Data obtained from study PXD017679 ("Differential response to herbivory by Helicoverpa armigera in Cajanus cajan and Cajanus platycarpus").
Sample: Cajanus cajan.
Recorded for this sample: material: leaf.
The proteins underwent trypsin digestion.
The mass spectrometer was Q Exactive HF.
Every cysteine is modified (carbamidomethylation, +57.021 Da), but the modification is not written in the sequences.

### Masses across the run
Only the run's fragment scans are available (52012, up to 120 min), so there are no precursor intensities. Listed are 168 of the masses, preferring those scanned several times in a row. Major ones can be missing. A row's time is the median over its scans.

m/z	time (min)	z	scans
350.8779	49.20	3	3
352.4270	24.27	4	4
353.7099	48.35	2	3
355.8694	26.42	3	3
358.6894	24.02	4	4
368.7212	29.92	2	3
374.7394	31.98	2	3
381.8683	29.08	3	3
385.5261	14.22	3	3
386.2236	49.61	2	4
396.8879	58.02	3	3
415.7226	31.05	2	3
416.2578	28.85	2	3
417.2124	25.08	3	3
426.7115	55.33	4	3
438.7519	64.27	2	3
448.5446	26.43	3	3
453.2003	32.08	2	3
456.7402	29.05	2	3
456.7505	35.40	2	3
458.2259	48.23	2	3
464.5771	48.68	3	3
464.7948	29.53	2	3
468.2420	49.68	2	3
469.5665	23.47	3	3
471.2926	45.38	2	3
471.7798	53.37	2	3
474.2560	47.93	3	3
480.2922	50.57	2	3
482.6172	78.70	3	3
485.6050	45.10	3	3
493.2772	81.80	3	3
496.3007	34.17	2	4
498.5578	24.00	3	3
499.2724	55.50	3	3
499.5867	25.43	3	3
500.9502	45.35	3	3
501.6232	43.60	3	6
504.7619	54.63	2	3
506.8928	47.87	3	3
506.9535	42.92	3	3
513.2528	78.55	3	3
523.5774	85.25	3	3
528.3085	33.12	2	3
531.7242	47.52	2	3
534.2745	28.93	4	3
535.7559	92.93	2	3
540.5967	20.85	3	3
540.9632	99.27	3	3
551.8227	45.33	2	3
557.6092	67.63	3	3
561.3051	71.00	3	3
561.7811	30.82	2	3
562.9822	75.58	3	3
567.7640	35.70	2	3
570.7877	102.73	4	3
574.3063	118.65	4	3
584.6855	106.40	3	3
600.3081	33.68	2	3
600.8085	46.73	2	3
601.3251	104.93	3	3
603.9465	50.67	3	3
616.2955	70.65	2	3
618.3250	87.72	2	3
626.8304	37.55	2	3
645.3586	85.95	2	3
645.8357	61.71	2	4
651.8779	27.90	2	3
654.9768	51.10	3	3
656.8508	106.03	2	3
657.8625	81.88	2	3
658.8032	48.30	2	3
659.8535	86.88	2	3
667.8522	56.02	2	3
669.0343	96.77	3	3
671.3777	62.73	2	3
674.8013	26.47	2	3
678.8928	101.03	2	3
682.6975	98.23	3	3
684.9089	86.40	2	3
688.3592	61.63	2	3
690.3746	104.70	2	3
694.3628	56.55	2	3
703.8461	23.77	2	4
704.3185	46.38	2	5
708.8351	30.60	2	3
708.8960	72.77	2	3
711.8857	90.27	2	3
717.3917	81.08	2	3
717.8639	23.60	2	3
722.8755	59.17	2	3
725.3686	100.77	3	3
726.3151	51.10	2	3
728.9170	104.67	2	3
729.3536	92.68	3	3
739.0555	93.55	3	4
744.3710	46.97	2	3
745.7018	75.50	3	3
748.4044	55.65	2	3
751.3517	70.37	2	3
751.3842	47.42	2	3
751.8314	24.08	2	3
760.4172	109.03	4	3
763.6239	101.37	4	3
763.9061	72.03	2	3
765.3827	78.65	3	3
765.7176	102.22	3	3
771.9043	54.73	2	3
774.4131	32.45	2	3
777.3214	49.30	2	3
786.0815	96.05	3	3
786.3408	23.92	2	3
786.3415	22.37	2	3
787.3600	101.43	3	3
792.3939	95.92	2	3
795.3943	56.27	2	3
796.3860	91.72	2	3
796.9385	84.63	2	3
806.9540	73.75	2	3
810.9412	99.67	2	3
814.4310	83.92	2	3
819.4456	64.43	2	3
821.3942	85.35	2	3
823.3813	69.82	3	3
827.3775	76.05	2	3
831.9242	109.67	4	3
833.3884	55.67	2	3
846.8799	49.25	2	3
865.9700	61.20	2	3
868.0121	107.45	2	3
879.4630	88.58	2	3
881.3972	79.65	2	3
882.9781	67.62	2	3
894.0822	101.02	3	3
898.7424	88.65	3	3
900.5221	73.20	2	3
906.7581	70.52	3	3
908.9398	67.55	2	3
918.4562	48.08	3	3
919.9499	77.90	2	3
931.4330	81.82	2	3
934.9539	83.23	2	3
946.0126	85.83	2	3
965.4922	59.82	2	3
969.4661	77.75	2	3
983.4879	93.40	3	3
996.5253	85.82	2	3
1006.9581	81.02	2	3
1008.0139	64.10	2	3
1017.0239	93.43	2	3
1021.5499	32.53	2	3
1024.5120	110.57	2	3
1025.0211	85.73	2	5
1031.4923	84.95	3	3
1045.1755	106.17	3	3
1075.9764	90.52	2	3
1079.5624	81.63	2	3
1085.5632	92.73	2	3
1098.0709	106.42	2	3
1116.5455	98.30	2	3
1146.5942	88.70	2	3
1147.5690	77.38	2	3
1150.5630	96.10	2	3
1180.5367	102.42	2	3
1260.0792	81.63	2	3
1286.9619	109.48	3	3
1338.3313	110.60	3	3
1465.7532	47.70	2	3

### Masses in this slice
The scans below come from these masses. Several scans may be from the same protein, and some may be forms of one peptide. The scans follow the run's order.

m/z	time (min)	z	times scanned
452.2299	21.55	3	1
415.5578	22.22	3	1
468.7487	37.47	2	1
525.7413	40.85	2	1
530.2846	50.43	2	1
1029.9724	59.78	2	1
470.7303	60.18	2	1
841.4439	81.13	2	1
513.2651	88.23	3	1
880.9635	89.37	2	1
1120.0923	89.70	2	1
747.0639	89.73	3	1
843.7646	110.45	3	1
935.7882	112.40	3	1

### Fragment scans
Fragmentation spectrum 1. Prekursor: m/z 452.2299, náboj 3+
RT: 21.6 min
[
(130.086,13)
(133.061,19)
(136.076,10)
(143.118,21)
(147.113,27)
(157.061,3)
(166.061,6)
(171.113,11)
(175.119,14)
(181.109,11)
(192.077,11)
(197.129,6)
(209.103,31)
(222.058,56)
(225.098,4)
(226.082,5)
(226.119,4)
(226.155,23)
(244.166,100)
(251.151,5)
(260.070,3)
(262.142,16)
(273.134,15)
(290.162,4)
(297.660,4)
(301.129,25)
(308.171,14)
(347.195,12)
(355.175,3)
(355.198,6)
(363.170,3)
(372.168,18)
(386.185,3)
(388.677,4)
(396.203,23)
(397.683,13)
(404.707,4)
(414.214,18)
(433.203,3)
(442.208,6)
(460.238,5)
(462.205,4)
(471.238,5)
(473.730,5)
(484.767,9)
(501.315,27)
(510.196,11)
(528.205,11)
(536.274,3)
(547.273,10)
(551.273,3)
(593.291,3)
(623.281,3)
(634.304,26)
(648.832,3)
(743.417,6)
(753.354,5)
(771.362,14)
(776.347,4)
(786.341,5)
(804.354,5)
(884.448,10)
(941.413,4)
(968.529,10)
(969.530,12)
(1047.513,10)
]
Interpreted peaks: 147.11 (y(1)); 244.17 (y(2)); 460.24 (y(4)); 547.27 (y(5)); 634.30 (y(6)); 771.36 (y(7)); 386.19 (y(7)^2); 884.45 (y(8)); 1047.51 (y(9)); 171.11 (b(2)); 308.17 (b(3)); 471.24 (b(4)); 404.71 (b(7)^2); 130.09 (y(1)-NH3); 226.16 (y(2)-H2O); 355.20 (y(3)-H2O); 753.35 (y(7)-H2O); 290.16 (b(3)-H2O); 143.12 (a(2)); 372.17 (internal AHY); 414.21 (internal HYL); 551.27 (internal HYLH); 136.08 (Y immonium)
Peptide candidates:
* VAHYLHSSSEPK (99%)
Source protein: Cullin-1 (KK1_028126, A0A151S5S2)

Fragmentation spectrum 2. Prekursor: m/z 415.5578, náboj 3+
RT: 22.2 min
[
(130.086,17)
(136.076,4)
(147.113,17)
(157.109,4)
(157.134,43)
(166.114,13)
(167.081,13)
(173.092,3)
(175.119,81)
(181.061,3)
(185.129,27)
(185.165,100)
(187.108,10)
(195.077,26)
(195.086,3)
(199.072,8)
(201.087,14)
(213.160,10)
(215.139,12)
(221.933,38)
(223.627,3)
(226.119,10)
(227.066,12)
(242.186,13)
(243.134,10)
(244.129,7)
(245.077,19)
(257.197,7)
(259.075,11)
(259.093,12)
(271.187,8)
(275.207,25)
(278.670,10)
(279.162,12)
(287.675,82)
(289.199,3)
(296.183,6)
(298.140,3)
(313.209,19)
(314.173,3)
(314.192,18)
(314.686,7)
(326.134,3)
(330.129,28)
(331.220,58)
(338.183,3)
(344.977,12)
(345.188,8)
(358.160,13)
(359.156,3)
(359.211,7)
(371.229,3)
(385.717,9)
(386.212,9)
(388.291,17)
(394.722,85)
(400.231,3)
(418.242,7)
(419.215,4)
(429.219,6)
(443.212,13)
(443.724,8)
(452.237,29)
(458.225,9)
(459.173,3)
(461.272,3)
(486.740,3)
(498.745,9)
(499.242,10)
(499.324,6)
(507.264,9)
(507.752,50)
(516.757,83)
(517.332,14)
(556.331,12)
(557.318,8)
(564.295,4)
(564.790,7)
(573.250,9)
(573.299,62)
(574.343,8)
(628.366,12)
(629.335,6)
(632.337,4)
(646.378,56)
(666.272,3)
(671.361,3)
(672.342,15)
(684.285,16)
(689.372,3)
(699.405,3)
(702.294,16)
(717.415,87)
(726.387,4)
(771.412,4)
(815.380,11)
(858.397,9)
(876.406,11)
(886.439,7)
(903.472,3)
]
Interpreted peaks: 175.12 (y(1)); 331.22 (y(2)); 166.11 (y(2)^2); 223.63 (y(3)^2); 574.34 (y(4)); 287.68 (y(4)^2); 689.37 (y(5)); 345.19 (y(5)^2); 394.72 (y(6)^2); 903.47 (y(7)); 452.24 (y(7)^2); 516.76 (y(8)^2); 573.30 (y(9)^2); 213.16 (b(2)); 157.11 (y(1)-H2O); 313.21 (y(2)-H2O); 314.19 (y(2)-NH3); 429.22 (y(3)-NH3); 556.33 (y(4)-H2O); 557.32 (y(4)-NH3); 278.67 (y(4)-H2O^2); 279.16 (y(4)-NH3^2); 671.36 (y(5)-H2O); 672.34 (y(5)-NH3); 771.41 (y(6)-NH3); 385.72 (y(6)-H2O^2); 386.21 (y(6)-NH3^2); 886.44 (y(7)-NH3); 443.72 (y(7)-NH3^2); 507.75 (y(8)-H2O^2); 564.30 (y(9)-H2O^2); 564.79 (y(9)-NH3^2); 185.17 (a(2)); 215.14 (internal IE-CO); 227.07 (internal ED-H2O); 243.13 (internal IE); 244.13 (internal DK); 245.08 (internal ED); 330.13 (internal DVD); 358.16 (internal IED); 359.16 (internal DKD); 400.23 (internal KDR); 458.23 (internal DVDK); 459.17 (internal EDVD)
Peptide candidates:
* VIEDVDKDRR (99%)
Source protein: Cullin-1 (KK1_028126, A0A151S5S2)

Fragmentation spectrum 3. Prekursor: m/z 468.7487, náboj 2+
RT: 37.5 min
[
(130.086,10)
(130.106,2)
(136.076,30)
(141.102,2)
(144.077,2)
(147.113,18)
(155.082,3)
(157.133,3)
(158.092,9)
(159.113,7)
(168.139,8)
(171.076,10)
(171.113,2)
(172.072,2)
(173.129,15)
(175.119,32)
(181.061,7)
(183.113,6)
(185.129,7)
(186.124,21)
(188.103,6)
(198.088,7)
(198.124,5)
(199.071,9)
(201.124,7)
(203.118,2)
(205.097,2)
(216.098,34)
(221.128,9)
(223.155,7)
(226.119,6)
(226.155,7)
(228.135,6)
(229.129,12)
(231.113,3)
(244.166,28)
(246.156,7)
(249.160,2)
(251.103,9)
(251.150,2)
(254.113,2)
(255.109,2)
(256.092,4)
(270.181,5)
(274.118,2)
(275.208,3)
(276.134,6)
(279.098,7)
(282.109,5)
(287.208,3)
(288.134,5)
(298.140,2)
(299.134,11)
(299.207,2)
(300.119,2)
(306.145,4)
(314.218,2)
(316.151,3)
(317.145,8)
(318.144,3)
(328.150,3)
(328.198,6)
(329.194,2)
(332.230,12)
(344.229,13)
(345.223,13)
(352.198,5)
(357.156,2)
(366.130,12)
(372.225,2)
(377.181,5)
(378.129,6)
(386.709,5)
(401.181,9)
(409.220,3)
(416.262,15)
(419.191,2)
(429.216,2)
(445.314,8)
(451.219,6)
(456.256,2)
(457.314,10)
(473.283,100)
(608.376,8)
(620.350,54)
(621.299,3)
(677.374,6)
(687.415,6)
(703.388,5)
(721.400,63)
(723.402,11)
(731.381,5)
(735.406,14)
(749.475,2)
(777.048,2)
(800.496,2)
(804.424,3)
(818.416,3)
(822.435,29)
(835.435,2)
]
Interpreted peaks: 175.12 (y(1)); 246.16 (y(2)); 345.22 (y(3)); 416.26 (y(4)); 473.28 (y(5)); 620.35 (y(6)); 721.40 (y(7)); 835.44 (y(8)); 216.10 (b(2)); 317.15 (b(3)); 158.09 (y(1)-NH3); 229.13 (y(2)-NH3); 328.20 (y(3)-NH3); 456.26 (y(5)-NH3); 703.39 (y(7)-H2O); 352.20 (y(7)-H2O^2); 818.42 (y(8)-NH3); 409.22 (y(8)-H2O^2); 198.09 (b(2)-H2O); 199.07 (b(2)-NH3); 299.13 (b(3)-H2O); 300.12 (b(3)-NH3); 188.10 (a(2)); 171.11 (internal AV); 205.10 (internal FG); 228.14 (internal GAV); 276.13 (internal FGA); 288.13 (internal TFG-H2O); 306.15 (internal TFG); 377.18 (internal TFGA)
Peptide candidates:
* TNTFGAVAR (99%)
Source protein: asparagine--tRNA ligase (KK1_001575, A0A151SKR4)

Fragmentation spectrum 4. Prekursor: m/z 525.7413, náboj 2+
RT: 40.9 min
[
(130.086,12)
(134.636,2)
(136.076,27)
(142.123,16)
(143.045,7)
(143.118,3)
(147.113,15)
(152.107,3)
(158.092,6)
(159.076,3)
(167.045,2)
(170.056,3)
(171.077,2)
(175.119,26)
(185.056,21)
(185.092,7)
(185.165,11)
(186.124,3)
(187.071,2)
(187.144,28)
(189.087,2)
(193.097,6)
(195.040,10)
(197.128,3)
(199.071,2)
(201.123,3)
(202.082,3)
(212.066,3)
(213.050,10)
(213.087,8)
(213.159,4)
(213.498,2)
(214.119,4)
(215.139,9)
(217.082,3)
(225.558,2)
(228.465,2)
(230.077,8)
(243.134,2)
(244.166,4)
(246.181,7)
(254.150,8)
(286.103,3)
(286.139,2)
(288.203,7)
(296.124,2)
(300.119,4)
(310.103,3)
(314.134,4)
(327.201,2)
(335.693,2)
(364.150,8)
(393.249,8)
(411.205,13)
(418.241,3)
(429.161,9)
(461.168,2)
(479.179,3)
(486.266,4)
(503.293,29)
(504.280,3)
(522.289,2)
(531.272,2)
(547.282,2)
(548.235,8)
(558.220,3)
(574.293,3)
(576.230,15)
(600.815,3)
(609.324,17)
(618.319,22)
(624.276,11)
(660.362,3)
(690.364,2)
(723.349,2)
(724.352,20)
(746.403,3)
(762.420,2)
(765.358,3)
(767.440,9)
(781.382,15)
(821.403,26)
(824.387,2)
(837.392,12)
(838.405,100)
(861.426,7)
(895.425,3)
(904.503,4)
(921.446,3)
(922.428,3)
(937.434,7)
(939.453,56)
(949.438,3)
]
Interpreted peaks: 147.11 (y(1)); 246.18 (y(2)); 393.25 (y(3)); 522.29 (y(4)); 609.32 (y(5)); 724.35 (y(6)); 821.40 (y(7)); 411.21 (y(7)^2); 230.08 (b(2)); 130.09 (y(1)-NH3); 504.28 (y(4)-H2O); 212.07 (b(2)-H2O); 213.05 (b(2)-NH3); 310.10 (b(3)-NH3); 202.08 (a(2))
Peptide candidates:
* DNPDSEFVK (99%)
Source protein: Lysosomal beta glucosidase (KK1_040271, A0A151R7H3)

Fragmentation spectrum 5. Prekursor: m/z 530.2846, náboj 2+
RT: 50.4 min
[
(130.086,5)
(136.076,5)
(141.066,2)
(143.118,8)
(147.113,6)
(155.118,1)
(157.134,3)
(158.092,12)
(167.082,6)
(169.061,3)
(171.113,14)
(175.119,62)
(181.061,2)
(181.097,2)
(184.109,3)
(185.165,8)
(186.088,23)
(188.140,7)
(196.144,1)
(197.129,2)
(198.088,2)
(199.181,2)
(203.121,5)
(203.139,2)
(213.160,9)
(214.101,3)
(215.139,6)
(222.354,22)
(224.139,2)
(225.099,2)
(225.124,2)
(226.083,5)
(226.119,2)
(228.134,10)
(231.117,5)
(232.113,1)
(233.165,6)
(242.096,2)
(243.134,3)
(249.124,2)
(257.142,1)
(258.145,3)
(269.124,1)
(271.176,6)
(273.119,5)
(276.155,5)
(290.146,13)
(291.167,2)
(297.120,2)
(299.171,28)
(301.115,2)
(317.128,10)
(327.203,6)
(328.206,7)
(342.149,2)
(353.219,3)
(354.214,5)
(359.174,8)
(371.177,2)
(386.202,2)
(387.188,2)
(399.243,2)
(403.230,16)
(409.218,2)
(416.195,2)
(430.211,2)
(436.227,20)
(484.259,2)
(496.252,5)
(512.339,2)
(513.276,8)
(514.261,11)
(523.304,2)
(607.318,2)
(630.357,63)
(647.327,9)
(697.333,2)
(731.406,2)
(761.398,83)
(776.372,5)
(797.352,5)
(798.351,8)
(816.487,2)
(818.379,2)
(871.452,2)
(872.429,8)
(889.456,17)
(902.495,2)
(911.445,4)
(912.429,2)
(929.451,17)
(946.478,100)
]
Interpreted peaks: 175.12 (y(1)); 290.15 (y(2)); 403.23 (y(3)); 630.36 (y(5)); 761.40 (y(6)); 889.46 (y(7)); 946.48 (y(8)); 171.11 (b(2)); 299.17 (b(3)); 430.21 (b(4)); 158.09 (y(1)-NH3); 273.12 (y(2)-NH3); 386.20 (y(3)-NH3); 513.28 (y(4)-H2O); 514.26 (y(4)-NH3); 257.14 (y(4)-H2O^2); 871.45 (y(7)-H2O); 872.43 (y(7)-NH3); 436.23 (y(7)-H2O^2); 929.45 (y(8)-NH3); 143.12 (a(2)); 271.18 (a(3)); 186.09 (internal GQ); 203.12 (internal MV-CO); 228.13 (internal VQ); 231.12 (internal MV); 317.13 (internal GQM); 359.17 (internal QMV); 416.20 (internal GQMV)
Peptide candidates:
* IGQMVQIDR (99%)
Source protein: Lysosomal beta glucosidase (KK1_040271, A0A151R7H3)

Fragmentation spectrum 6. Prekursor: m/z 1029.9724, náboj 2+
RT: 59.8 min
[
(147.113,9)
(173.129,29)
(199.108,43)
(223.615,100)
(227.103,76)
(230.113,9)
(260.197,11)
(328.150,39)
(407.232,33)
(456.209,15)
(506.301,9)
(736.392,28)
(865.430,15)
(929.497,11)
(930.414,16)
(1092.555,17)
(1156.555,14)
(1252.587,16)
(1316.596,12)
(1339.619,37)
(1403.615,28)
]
Interpreted peaks: 147.11 (y(1)); 260.20 (y(2)); 407.23 (y(3)); 506.30 (y(4)); 736.39 (y(6)); 865.43 (y(7)); 1156.56 (y(9)); 1316.60 (y(10)); 1403.62 (y(11)); 929.50 (y(8)-CH4SO); 1092.56 (y(9)-CH4SO); 1252.59 (y(10)-CH4SO); 1339.62 (y(11)-CH4SO); 173.13 (a(2)); 328.15 (internal PET); 456.21 (internal PETQ)
Peptide candidates:
* SLPETQSCYQETEVM(ox)LK (99%)
Source protein: Uncharacterized protein (KK1_031269, A0A151RX27)

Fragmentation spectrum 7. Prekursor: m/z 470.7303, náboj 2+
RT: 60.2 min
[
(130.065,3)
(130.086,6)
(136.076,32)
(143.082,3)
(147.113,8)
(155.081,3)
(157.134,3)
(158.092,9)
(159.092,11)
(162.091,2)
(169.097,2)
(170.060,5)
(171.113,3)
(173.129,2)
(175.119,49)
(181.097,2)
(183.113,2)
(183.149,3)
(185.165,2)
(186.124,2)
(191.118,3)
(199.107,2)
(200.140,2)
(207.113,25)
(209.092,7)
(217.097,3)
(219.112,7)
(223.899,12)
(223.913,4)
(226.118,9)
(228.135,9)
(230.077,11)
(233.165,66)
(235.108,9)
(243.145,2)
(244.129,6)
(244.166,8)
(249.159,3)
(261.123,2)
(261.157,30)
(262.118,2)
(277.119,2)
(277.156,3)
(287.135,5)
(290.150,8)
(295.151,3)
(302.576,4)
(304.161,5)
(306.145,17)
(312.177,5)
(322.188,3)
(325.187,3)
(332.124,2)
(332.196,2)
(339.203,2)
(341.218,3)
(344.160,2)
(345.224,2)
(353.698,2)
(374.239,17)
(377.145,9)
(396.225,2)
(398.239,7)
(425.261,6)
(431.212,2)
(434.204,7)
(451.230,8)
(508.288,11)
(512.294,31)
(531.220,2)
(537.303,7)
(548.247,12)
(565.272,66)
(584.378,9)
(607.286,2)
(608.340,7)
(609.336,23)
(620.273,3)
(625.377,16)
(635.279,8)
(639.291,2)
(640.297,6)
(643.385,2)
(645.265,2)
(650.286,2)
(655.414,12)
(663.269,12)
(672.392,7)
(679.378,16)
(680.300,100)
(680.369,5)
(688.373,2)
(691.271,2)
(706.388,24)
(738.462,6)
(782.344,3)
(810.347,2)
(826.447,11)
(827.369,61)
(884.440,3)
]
Interpreted peaks: 175.12 (y(1)); 304.16 (y(2)); 451.23 (y(3)); 565.27 (y(4)); 680.30 (y(5)); 827.37 (y(6)); 261.16 (b(2)); 158.09 (y(1)-NH3); 287.14 (y(2)-NH3); 434.20 (y(3)-NH3); 548.25 (y(4)-NH3); 663.27 (y(5)-NH3); 810.35 (y(6)-NH3); 620.27 (b(5)-NH3); 233.17 (a(2)); 230.08 (internal DN); 262.12 (internal NF); 277.12 (internal FE); 377.15 (internal FDN)
Peptide candidates:
* LFDNFER (99%)
Source protein: Uncharacterized protein (KK1_031269, A0A151RX27)

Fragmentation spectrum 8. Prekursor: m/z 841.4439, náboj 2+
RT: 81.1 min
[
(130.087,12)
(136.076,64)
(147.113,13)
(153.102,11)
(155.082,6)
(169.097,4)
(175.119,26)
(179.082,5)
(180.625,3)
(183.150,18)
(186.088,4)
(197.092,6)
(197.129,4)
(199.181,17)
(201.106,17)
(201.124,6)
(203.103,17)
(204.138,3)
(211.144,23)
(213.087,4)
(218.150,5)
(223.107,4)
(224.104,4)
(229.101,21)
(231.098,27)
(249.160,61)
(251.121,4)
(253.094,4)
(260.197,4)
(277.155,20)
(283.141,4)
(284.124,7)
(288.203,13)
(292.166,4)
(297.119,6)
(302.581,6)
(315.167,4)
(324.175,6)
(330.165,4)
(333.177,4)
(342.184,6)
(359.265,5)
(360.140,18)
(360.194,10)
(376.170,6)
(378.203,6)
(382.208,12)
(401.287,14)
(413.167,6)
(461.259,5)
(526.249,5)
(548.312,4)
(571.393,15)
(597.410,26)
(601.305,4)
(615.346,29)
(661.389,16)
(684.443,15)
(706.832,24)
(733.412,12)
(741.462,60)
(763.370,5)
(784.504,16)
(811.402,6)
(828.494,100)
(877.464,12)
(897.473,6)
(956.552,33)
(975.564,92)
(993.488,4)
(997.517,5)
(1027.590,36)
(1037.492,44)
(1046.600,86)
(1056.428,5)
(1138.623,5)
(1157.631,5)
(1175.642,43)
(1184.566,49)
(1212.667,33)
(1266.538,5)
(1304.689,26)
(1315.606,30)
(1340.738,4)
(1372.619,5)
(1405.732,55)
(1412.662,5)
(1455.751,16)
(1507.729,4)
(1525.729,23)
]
Interpreted peaks: 175.12 (y(1)); 288.20 (y(2)); 401.29 (y(3)); 597.41 (y(5)); 684.44 (y(6)); 741.46 (y(7)); 828.49 (y(8)); 975.56 (y(9)); 1046.60 (y(10)); 1175.64 (y(11)); 1304.69 (y(12)); 1405.73 (y(13)); 277.16 (b(2)); 378.20 (b(3)); 1157.63 (y(11)-H2O); 360.19 (b(3)-H2O); 249.16 (a(2)); 197.13 (internal PV); 203.10 (internal TE-CO); 213.09 (internal TE-H2O); 231.10 (internal TE); 360.14 (internal TEE); 136.08 (Y immonium)
Peptide candidates:
* YITEEAFSGSPVIIR (99%)
Source protein: asparagine--tRNA ligase (KK1_001575, A0A151SKR4)
Apparently also in the isolation window: ILDQGQAGDNVGLLLR, 2+, precursor 841.47. Ions: 571.39 (y(5)); 784.50 (y(7)); 956.55 (y(9)); 1027.59 (y(10)); 1212.67 (y(12)); 1340.74 (y(13)); 1455.75 (y(14))

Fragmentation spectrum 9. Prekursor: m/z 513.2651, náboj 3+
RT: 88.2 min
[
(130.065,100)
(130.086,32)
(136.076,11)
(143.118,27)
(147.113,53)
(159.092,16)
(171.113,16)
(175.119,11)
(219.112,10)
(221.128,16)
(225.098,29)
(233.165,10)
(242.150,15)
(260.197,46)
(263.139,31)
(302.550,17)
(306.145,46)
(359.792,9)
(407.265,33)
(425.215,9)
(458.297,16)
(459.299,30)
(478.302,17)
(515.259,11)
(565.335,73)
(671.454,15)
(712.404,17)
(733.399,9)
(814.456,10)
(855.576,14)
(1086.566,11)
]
Interpreted peaks: no assignments
Peptide candidates: no confident match

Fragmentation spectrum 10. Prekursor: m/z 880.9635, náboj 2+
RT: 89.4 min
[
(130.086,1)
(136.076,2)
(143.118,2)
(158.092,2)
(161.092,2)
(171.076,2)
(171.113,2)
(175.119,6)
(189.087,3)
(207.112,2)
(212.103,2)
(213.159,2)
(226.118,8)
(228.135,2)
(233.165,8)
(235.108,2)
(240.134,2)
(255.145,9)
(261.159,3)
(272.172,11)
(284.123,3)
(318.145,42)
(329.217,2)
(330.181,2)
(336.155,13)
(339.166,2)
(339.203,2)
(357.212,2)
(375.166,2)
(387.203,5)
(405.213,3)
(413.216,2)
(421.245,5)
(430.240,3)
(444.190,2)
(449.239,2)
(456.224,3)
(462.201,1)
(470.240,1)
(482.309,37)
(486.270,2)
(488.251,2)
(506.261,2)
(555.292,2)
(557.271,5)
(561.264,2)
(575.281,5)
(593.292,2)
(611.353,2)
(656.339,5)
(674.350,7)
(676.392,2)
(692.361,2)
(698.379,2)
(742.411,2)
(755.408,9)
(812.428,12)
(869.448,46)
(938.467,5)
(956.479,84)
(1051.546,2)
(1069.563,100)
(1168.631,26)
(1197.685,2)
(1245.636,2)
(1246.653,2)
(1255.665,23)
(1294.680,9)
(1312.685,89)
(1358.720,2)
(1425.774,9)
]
Interpreted peaks: 175.12 (y(1)); 272.17 (y(2)); 482.31 (y(4)); 611.35 (y(5)); 698.38 (y(6)); 755.41 (y(7)); 812.43 (y(8)); 869.45 (y(9)); 956.48 (y(10)); 1069.56 (y(11)); 1168.63 (y(12)); 1255.67 (y(13)); 1312.69 (y(14)); 1425.77 (y(15)); 189.09 (b(2)); 336.16 (b(3)); 449.24 (b(4)); 506.26 (b(5)); 593.29 (b(6)); 692.36 (b(7)); 158.09 (y(1)-NH3); 255.15 (y(2)-NH3); 938.47 (y(10)-H2O); 1051.55 (y(11)-H2O); 1294.68 (y(14)-H2O); 171.08 (b(2)-H2O); 318.15 (b(3)-H2O); 488.25 (b(5)-H2O); 575.28 (b(6)-H2O); 674.35 (b(7)-H2O); 161.09 (a(2)); 421.25 (a(4)); 143.12 (internal IG-CO); 171.11 (internal IG); 207.11 (internal SF-CO); 213.16 (internal VL); 233.17 (internal FI-CO); 235.11 (internal SF); 261.16 (internal FI); 357.21 (internal IGSV); 405.21 (internal SFIG)
Peptide candidates:
* TSFIGSVLSGGGSEPLPR (99%)
Source protein: Lysosomal beta glucosidase (KK1_040271, A0A151R7H3)

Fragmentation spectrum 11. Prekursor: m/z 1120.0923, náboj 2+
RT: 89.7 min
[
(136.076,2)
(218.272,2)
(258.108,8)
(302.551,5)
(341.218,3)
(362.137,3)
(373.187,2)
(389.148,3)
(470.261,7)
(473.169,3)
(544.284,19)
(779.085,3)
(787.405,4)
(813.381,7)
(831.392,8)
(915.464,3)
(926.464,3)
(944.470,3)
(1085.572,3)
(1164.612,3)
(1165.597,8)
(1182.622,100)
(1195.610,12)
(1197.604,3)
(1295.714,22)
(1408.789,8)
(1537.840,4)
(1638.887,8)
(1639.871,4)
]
Interpreted peaks: 544.28 (y(5)); 787.41 (y(8)); 915.46 (y(9)); 1085.57 (y(11)); 1182.62 (y(12)); 1295.71 (y(13)); 1408.79 (y(14)); 1537.84 (y(15)); 1638.89 (y(16)); 341.22 (b(3)); 470.26 (b(4)); 831.39 (b(7)); 944.47 (b(8)); 1164.61 (y(12)-H2O); 1165.60 (y(12)-NH3); 813.38 (b(7)-H2O); 926.46 (b(8)-H2O); 258.11 (internal QE); 362.14 (internal EMT); 389.15 (internal QEM)
Peptide candidates:
* IVQEMTEIIPGLQGSVPANSR (99%)
Source protein: Lysosomal beta glucosidase (KK1_040271, A0A151R7H3)

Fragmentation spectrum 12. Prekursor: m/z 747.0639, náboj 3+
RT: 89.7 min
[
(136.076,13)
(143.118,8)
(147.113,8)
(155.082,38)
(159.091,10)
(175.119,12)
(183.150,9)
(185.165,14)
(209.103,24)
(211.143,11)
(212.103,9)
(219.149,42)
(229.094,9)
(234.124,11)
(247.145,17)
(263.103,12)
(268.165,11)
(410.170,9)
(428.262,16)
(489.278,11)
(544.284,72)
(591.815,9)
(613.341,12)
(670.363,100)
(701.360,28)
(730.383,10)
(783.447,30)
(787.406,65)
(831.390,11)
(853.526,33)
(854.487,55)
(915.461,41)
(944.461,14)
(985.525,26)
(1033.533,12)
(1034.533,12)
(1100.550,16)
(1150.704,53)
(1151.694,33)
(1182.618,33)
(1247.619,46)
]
The same neutral mass as scan 11, in a different charge state and at about the same time. Recurring here: scan 11's b(7), b(8), y(5), y(8), y(9) and y(12).
Interpreted peaks: 175.12 (y(1)); 544.28 (y(5)); 730.38 (y(7)); 787.41 (y(8)); 915.46 (y(9)); 1182.62 (y(12)); 591.82 (y(12)^2); 831.39 (b(7)); 944.46 (b(8)); 185.17 (a(2)); 268.17 (internal IPG)
Peptide candidates:
* IVQEMTEIIPGLQGSVPANSR (90%)
Source protein: Lysosomal beta glucosidase (KK1_040271, A0A151R7H3)

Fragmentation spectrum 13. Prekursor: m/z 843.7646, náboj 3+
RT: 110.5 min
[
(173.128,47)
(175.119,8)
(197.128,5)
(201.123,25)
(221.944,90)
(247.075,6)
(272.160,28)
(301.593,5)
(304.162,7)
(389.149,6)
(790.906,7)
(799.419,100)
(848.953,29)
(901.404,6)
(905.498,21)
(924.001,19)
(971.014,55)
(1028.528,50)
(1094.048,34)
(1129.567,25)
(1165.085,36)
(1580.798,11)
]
Interpreted peaks: 175.12 (y(1)); 304.16 (y(2)); 799.42 (y(15)^2); 848.95 (y(16)^2); 905.50 (y(17)^2); 971.01 (y(18)^2); 1028.53 (y(19)^2); 1094.05 (y(20)^2); 1129.57 (y(21)^2); 1165.09 (y(22)^2); 201.12 (b(2)); 272.16 (b(3)); 901.40 (y(8)-NH3); 1580.80 (y(15)-NH3); 790.91 (y(15)-NH3^2); 173.13 (a(2)); 197.13 (internal VP); 247.08 (internal MD); 389.15 (internal AAMD)
Peptide candidates:
* TVAAMDMLVPGIGELIGGSQREER (90%)
Source protein: asparagine--tRNA ligase (KK1_001575, A0A151SKR4)

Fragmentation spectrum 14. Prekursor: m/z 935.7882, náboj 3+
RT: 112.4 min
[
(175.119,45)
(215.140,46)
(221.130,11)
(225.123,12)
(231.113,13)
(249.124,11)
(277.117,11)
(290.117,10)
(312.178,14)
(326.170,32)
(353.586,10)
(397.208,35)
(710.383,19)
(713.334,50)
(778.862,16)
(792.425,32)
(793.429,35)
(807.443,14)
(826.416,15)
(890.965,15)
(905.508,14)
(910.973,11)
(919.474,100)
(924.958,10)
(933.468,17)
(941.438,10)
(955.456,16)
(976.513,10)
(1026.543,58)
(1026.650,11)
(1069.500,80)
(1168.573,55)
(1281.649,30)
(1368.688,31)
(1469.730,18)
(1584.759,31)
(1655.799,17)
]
Interpreted peaks: 175.12 (y(1)); 312.18 (y(2)); 713.33 (y(6)); 826.42 (y(7)); 955.46 (y(8)); 1069.50 (y(9)); 1168.57 (y(10)); 1281.65 (y(11)); 1368.69 (y(12)); 1469.73 (y(13)); 1584.76 (y(14)); 1655.80 (y(15)); 933.47 (y(17)^2); 249.12 (b(2)); 924.96 (y(17)-NH3^2); 231.11 (b(2)-H2O); 221.13 (a(2)); 277.12 (internal FE); 290.12 (internal TMG); 397.21 (internal PLAD)
Peptide candidates:
* FTMGLFENPLADTSLVNELGSQEHR (99%)
Source protein: Lysosomal beta glucosidase (KK1_040271, A0A151R7H3)

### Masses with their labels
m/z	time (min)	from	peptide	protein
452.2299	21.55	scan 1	VAHYLHSSSEPK	Cullin-1 (A0A151S5S2)
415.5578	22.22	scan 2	VIEDVDKDRR	Cullin-1 (A0A151S5S2)
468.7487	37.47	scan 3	TNTFGAVAR	asparagine--tRNA ligase (A0A151SKR4)
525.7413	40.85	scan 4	DNPDSEFVK	Lysosomal beta glucosidase (A0A151R7H3)
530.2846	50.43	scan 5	IGQMVQIDR	Lysosomal beta glucosidase (A0A151R7H3)
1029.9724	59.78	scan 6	SLPETQSCYQETEVM(ox)LK	Uncharacterized protein (A0A151RX27)
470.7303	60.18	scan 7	LFDNFER	Uncharacterized protein (A0A151RX27)
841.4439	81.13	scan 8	YITEEAFSGSPVIIR	asparagine--tRNA ligase (A0A151SKR4)
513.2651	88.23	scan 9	no label	-
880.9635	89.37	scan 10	TSFIGSVLSGGGSEPLPR	Lysosomal beta glucosidase (A0A151R7H3)
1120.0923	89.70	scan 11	IVQEMTEIIPGLQGSVPANSR	Lysosomal beta glucosidase (A0A151R7H3)
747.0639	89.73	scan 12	IVQEMTEIIPGLQGSVPANSR	Lysosomal beta glucosidase (A0A151R7H3)
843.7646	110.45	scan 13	TVAAMDMLVPGIGELIGGSQREER	asparagine--tRNA ligase (A0A151SKR4)
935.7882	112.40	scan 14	FTMGLFENPLADTSLVNELGSQEHR	Lysosomal beta glucosidase (A0A151R7H3)

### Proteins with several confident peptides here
- Scans 1 and 2: 2 peptides of Cullin-1 (KK1_028126, A0A151S5S2). These scans cover residues 238-249 and 667-676 of its 744 residues.
- Scans 3, 8 and 13: 3 peptides of asparagine--tRNA ligase (KK1_001575, A0A151SKR4). These scans cover residues 195-203, 418-432 and 451-474 of its 541 residues.
- Scans 4, 5, 10, 11, 12 and 14: 5 peptides of Lysosomal beta glucosidase (KK1_040271, A0A151R7H3). These scans cover residues 55-63, 73-90, 226-246, 411-435 and 522-530 of its 708 residues.
- Scans 6 and 7: 2 peptides of Uncharacterized protein (KK1_031269, A0A151RX27). These scans cover residues 202-208 and 217-233 of its 246 residues.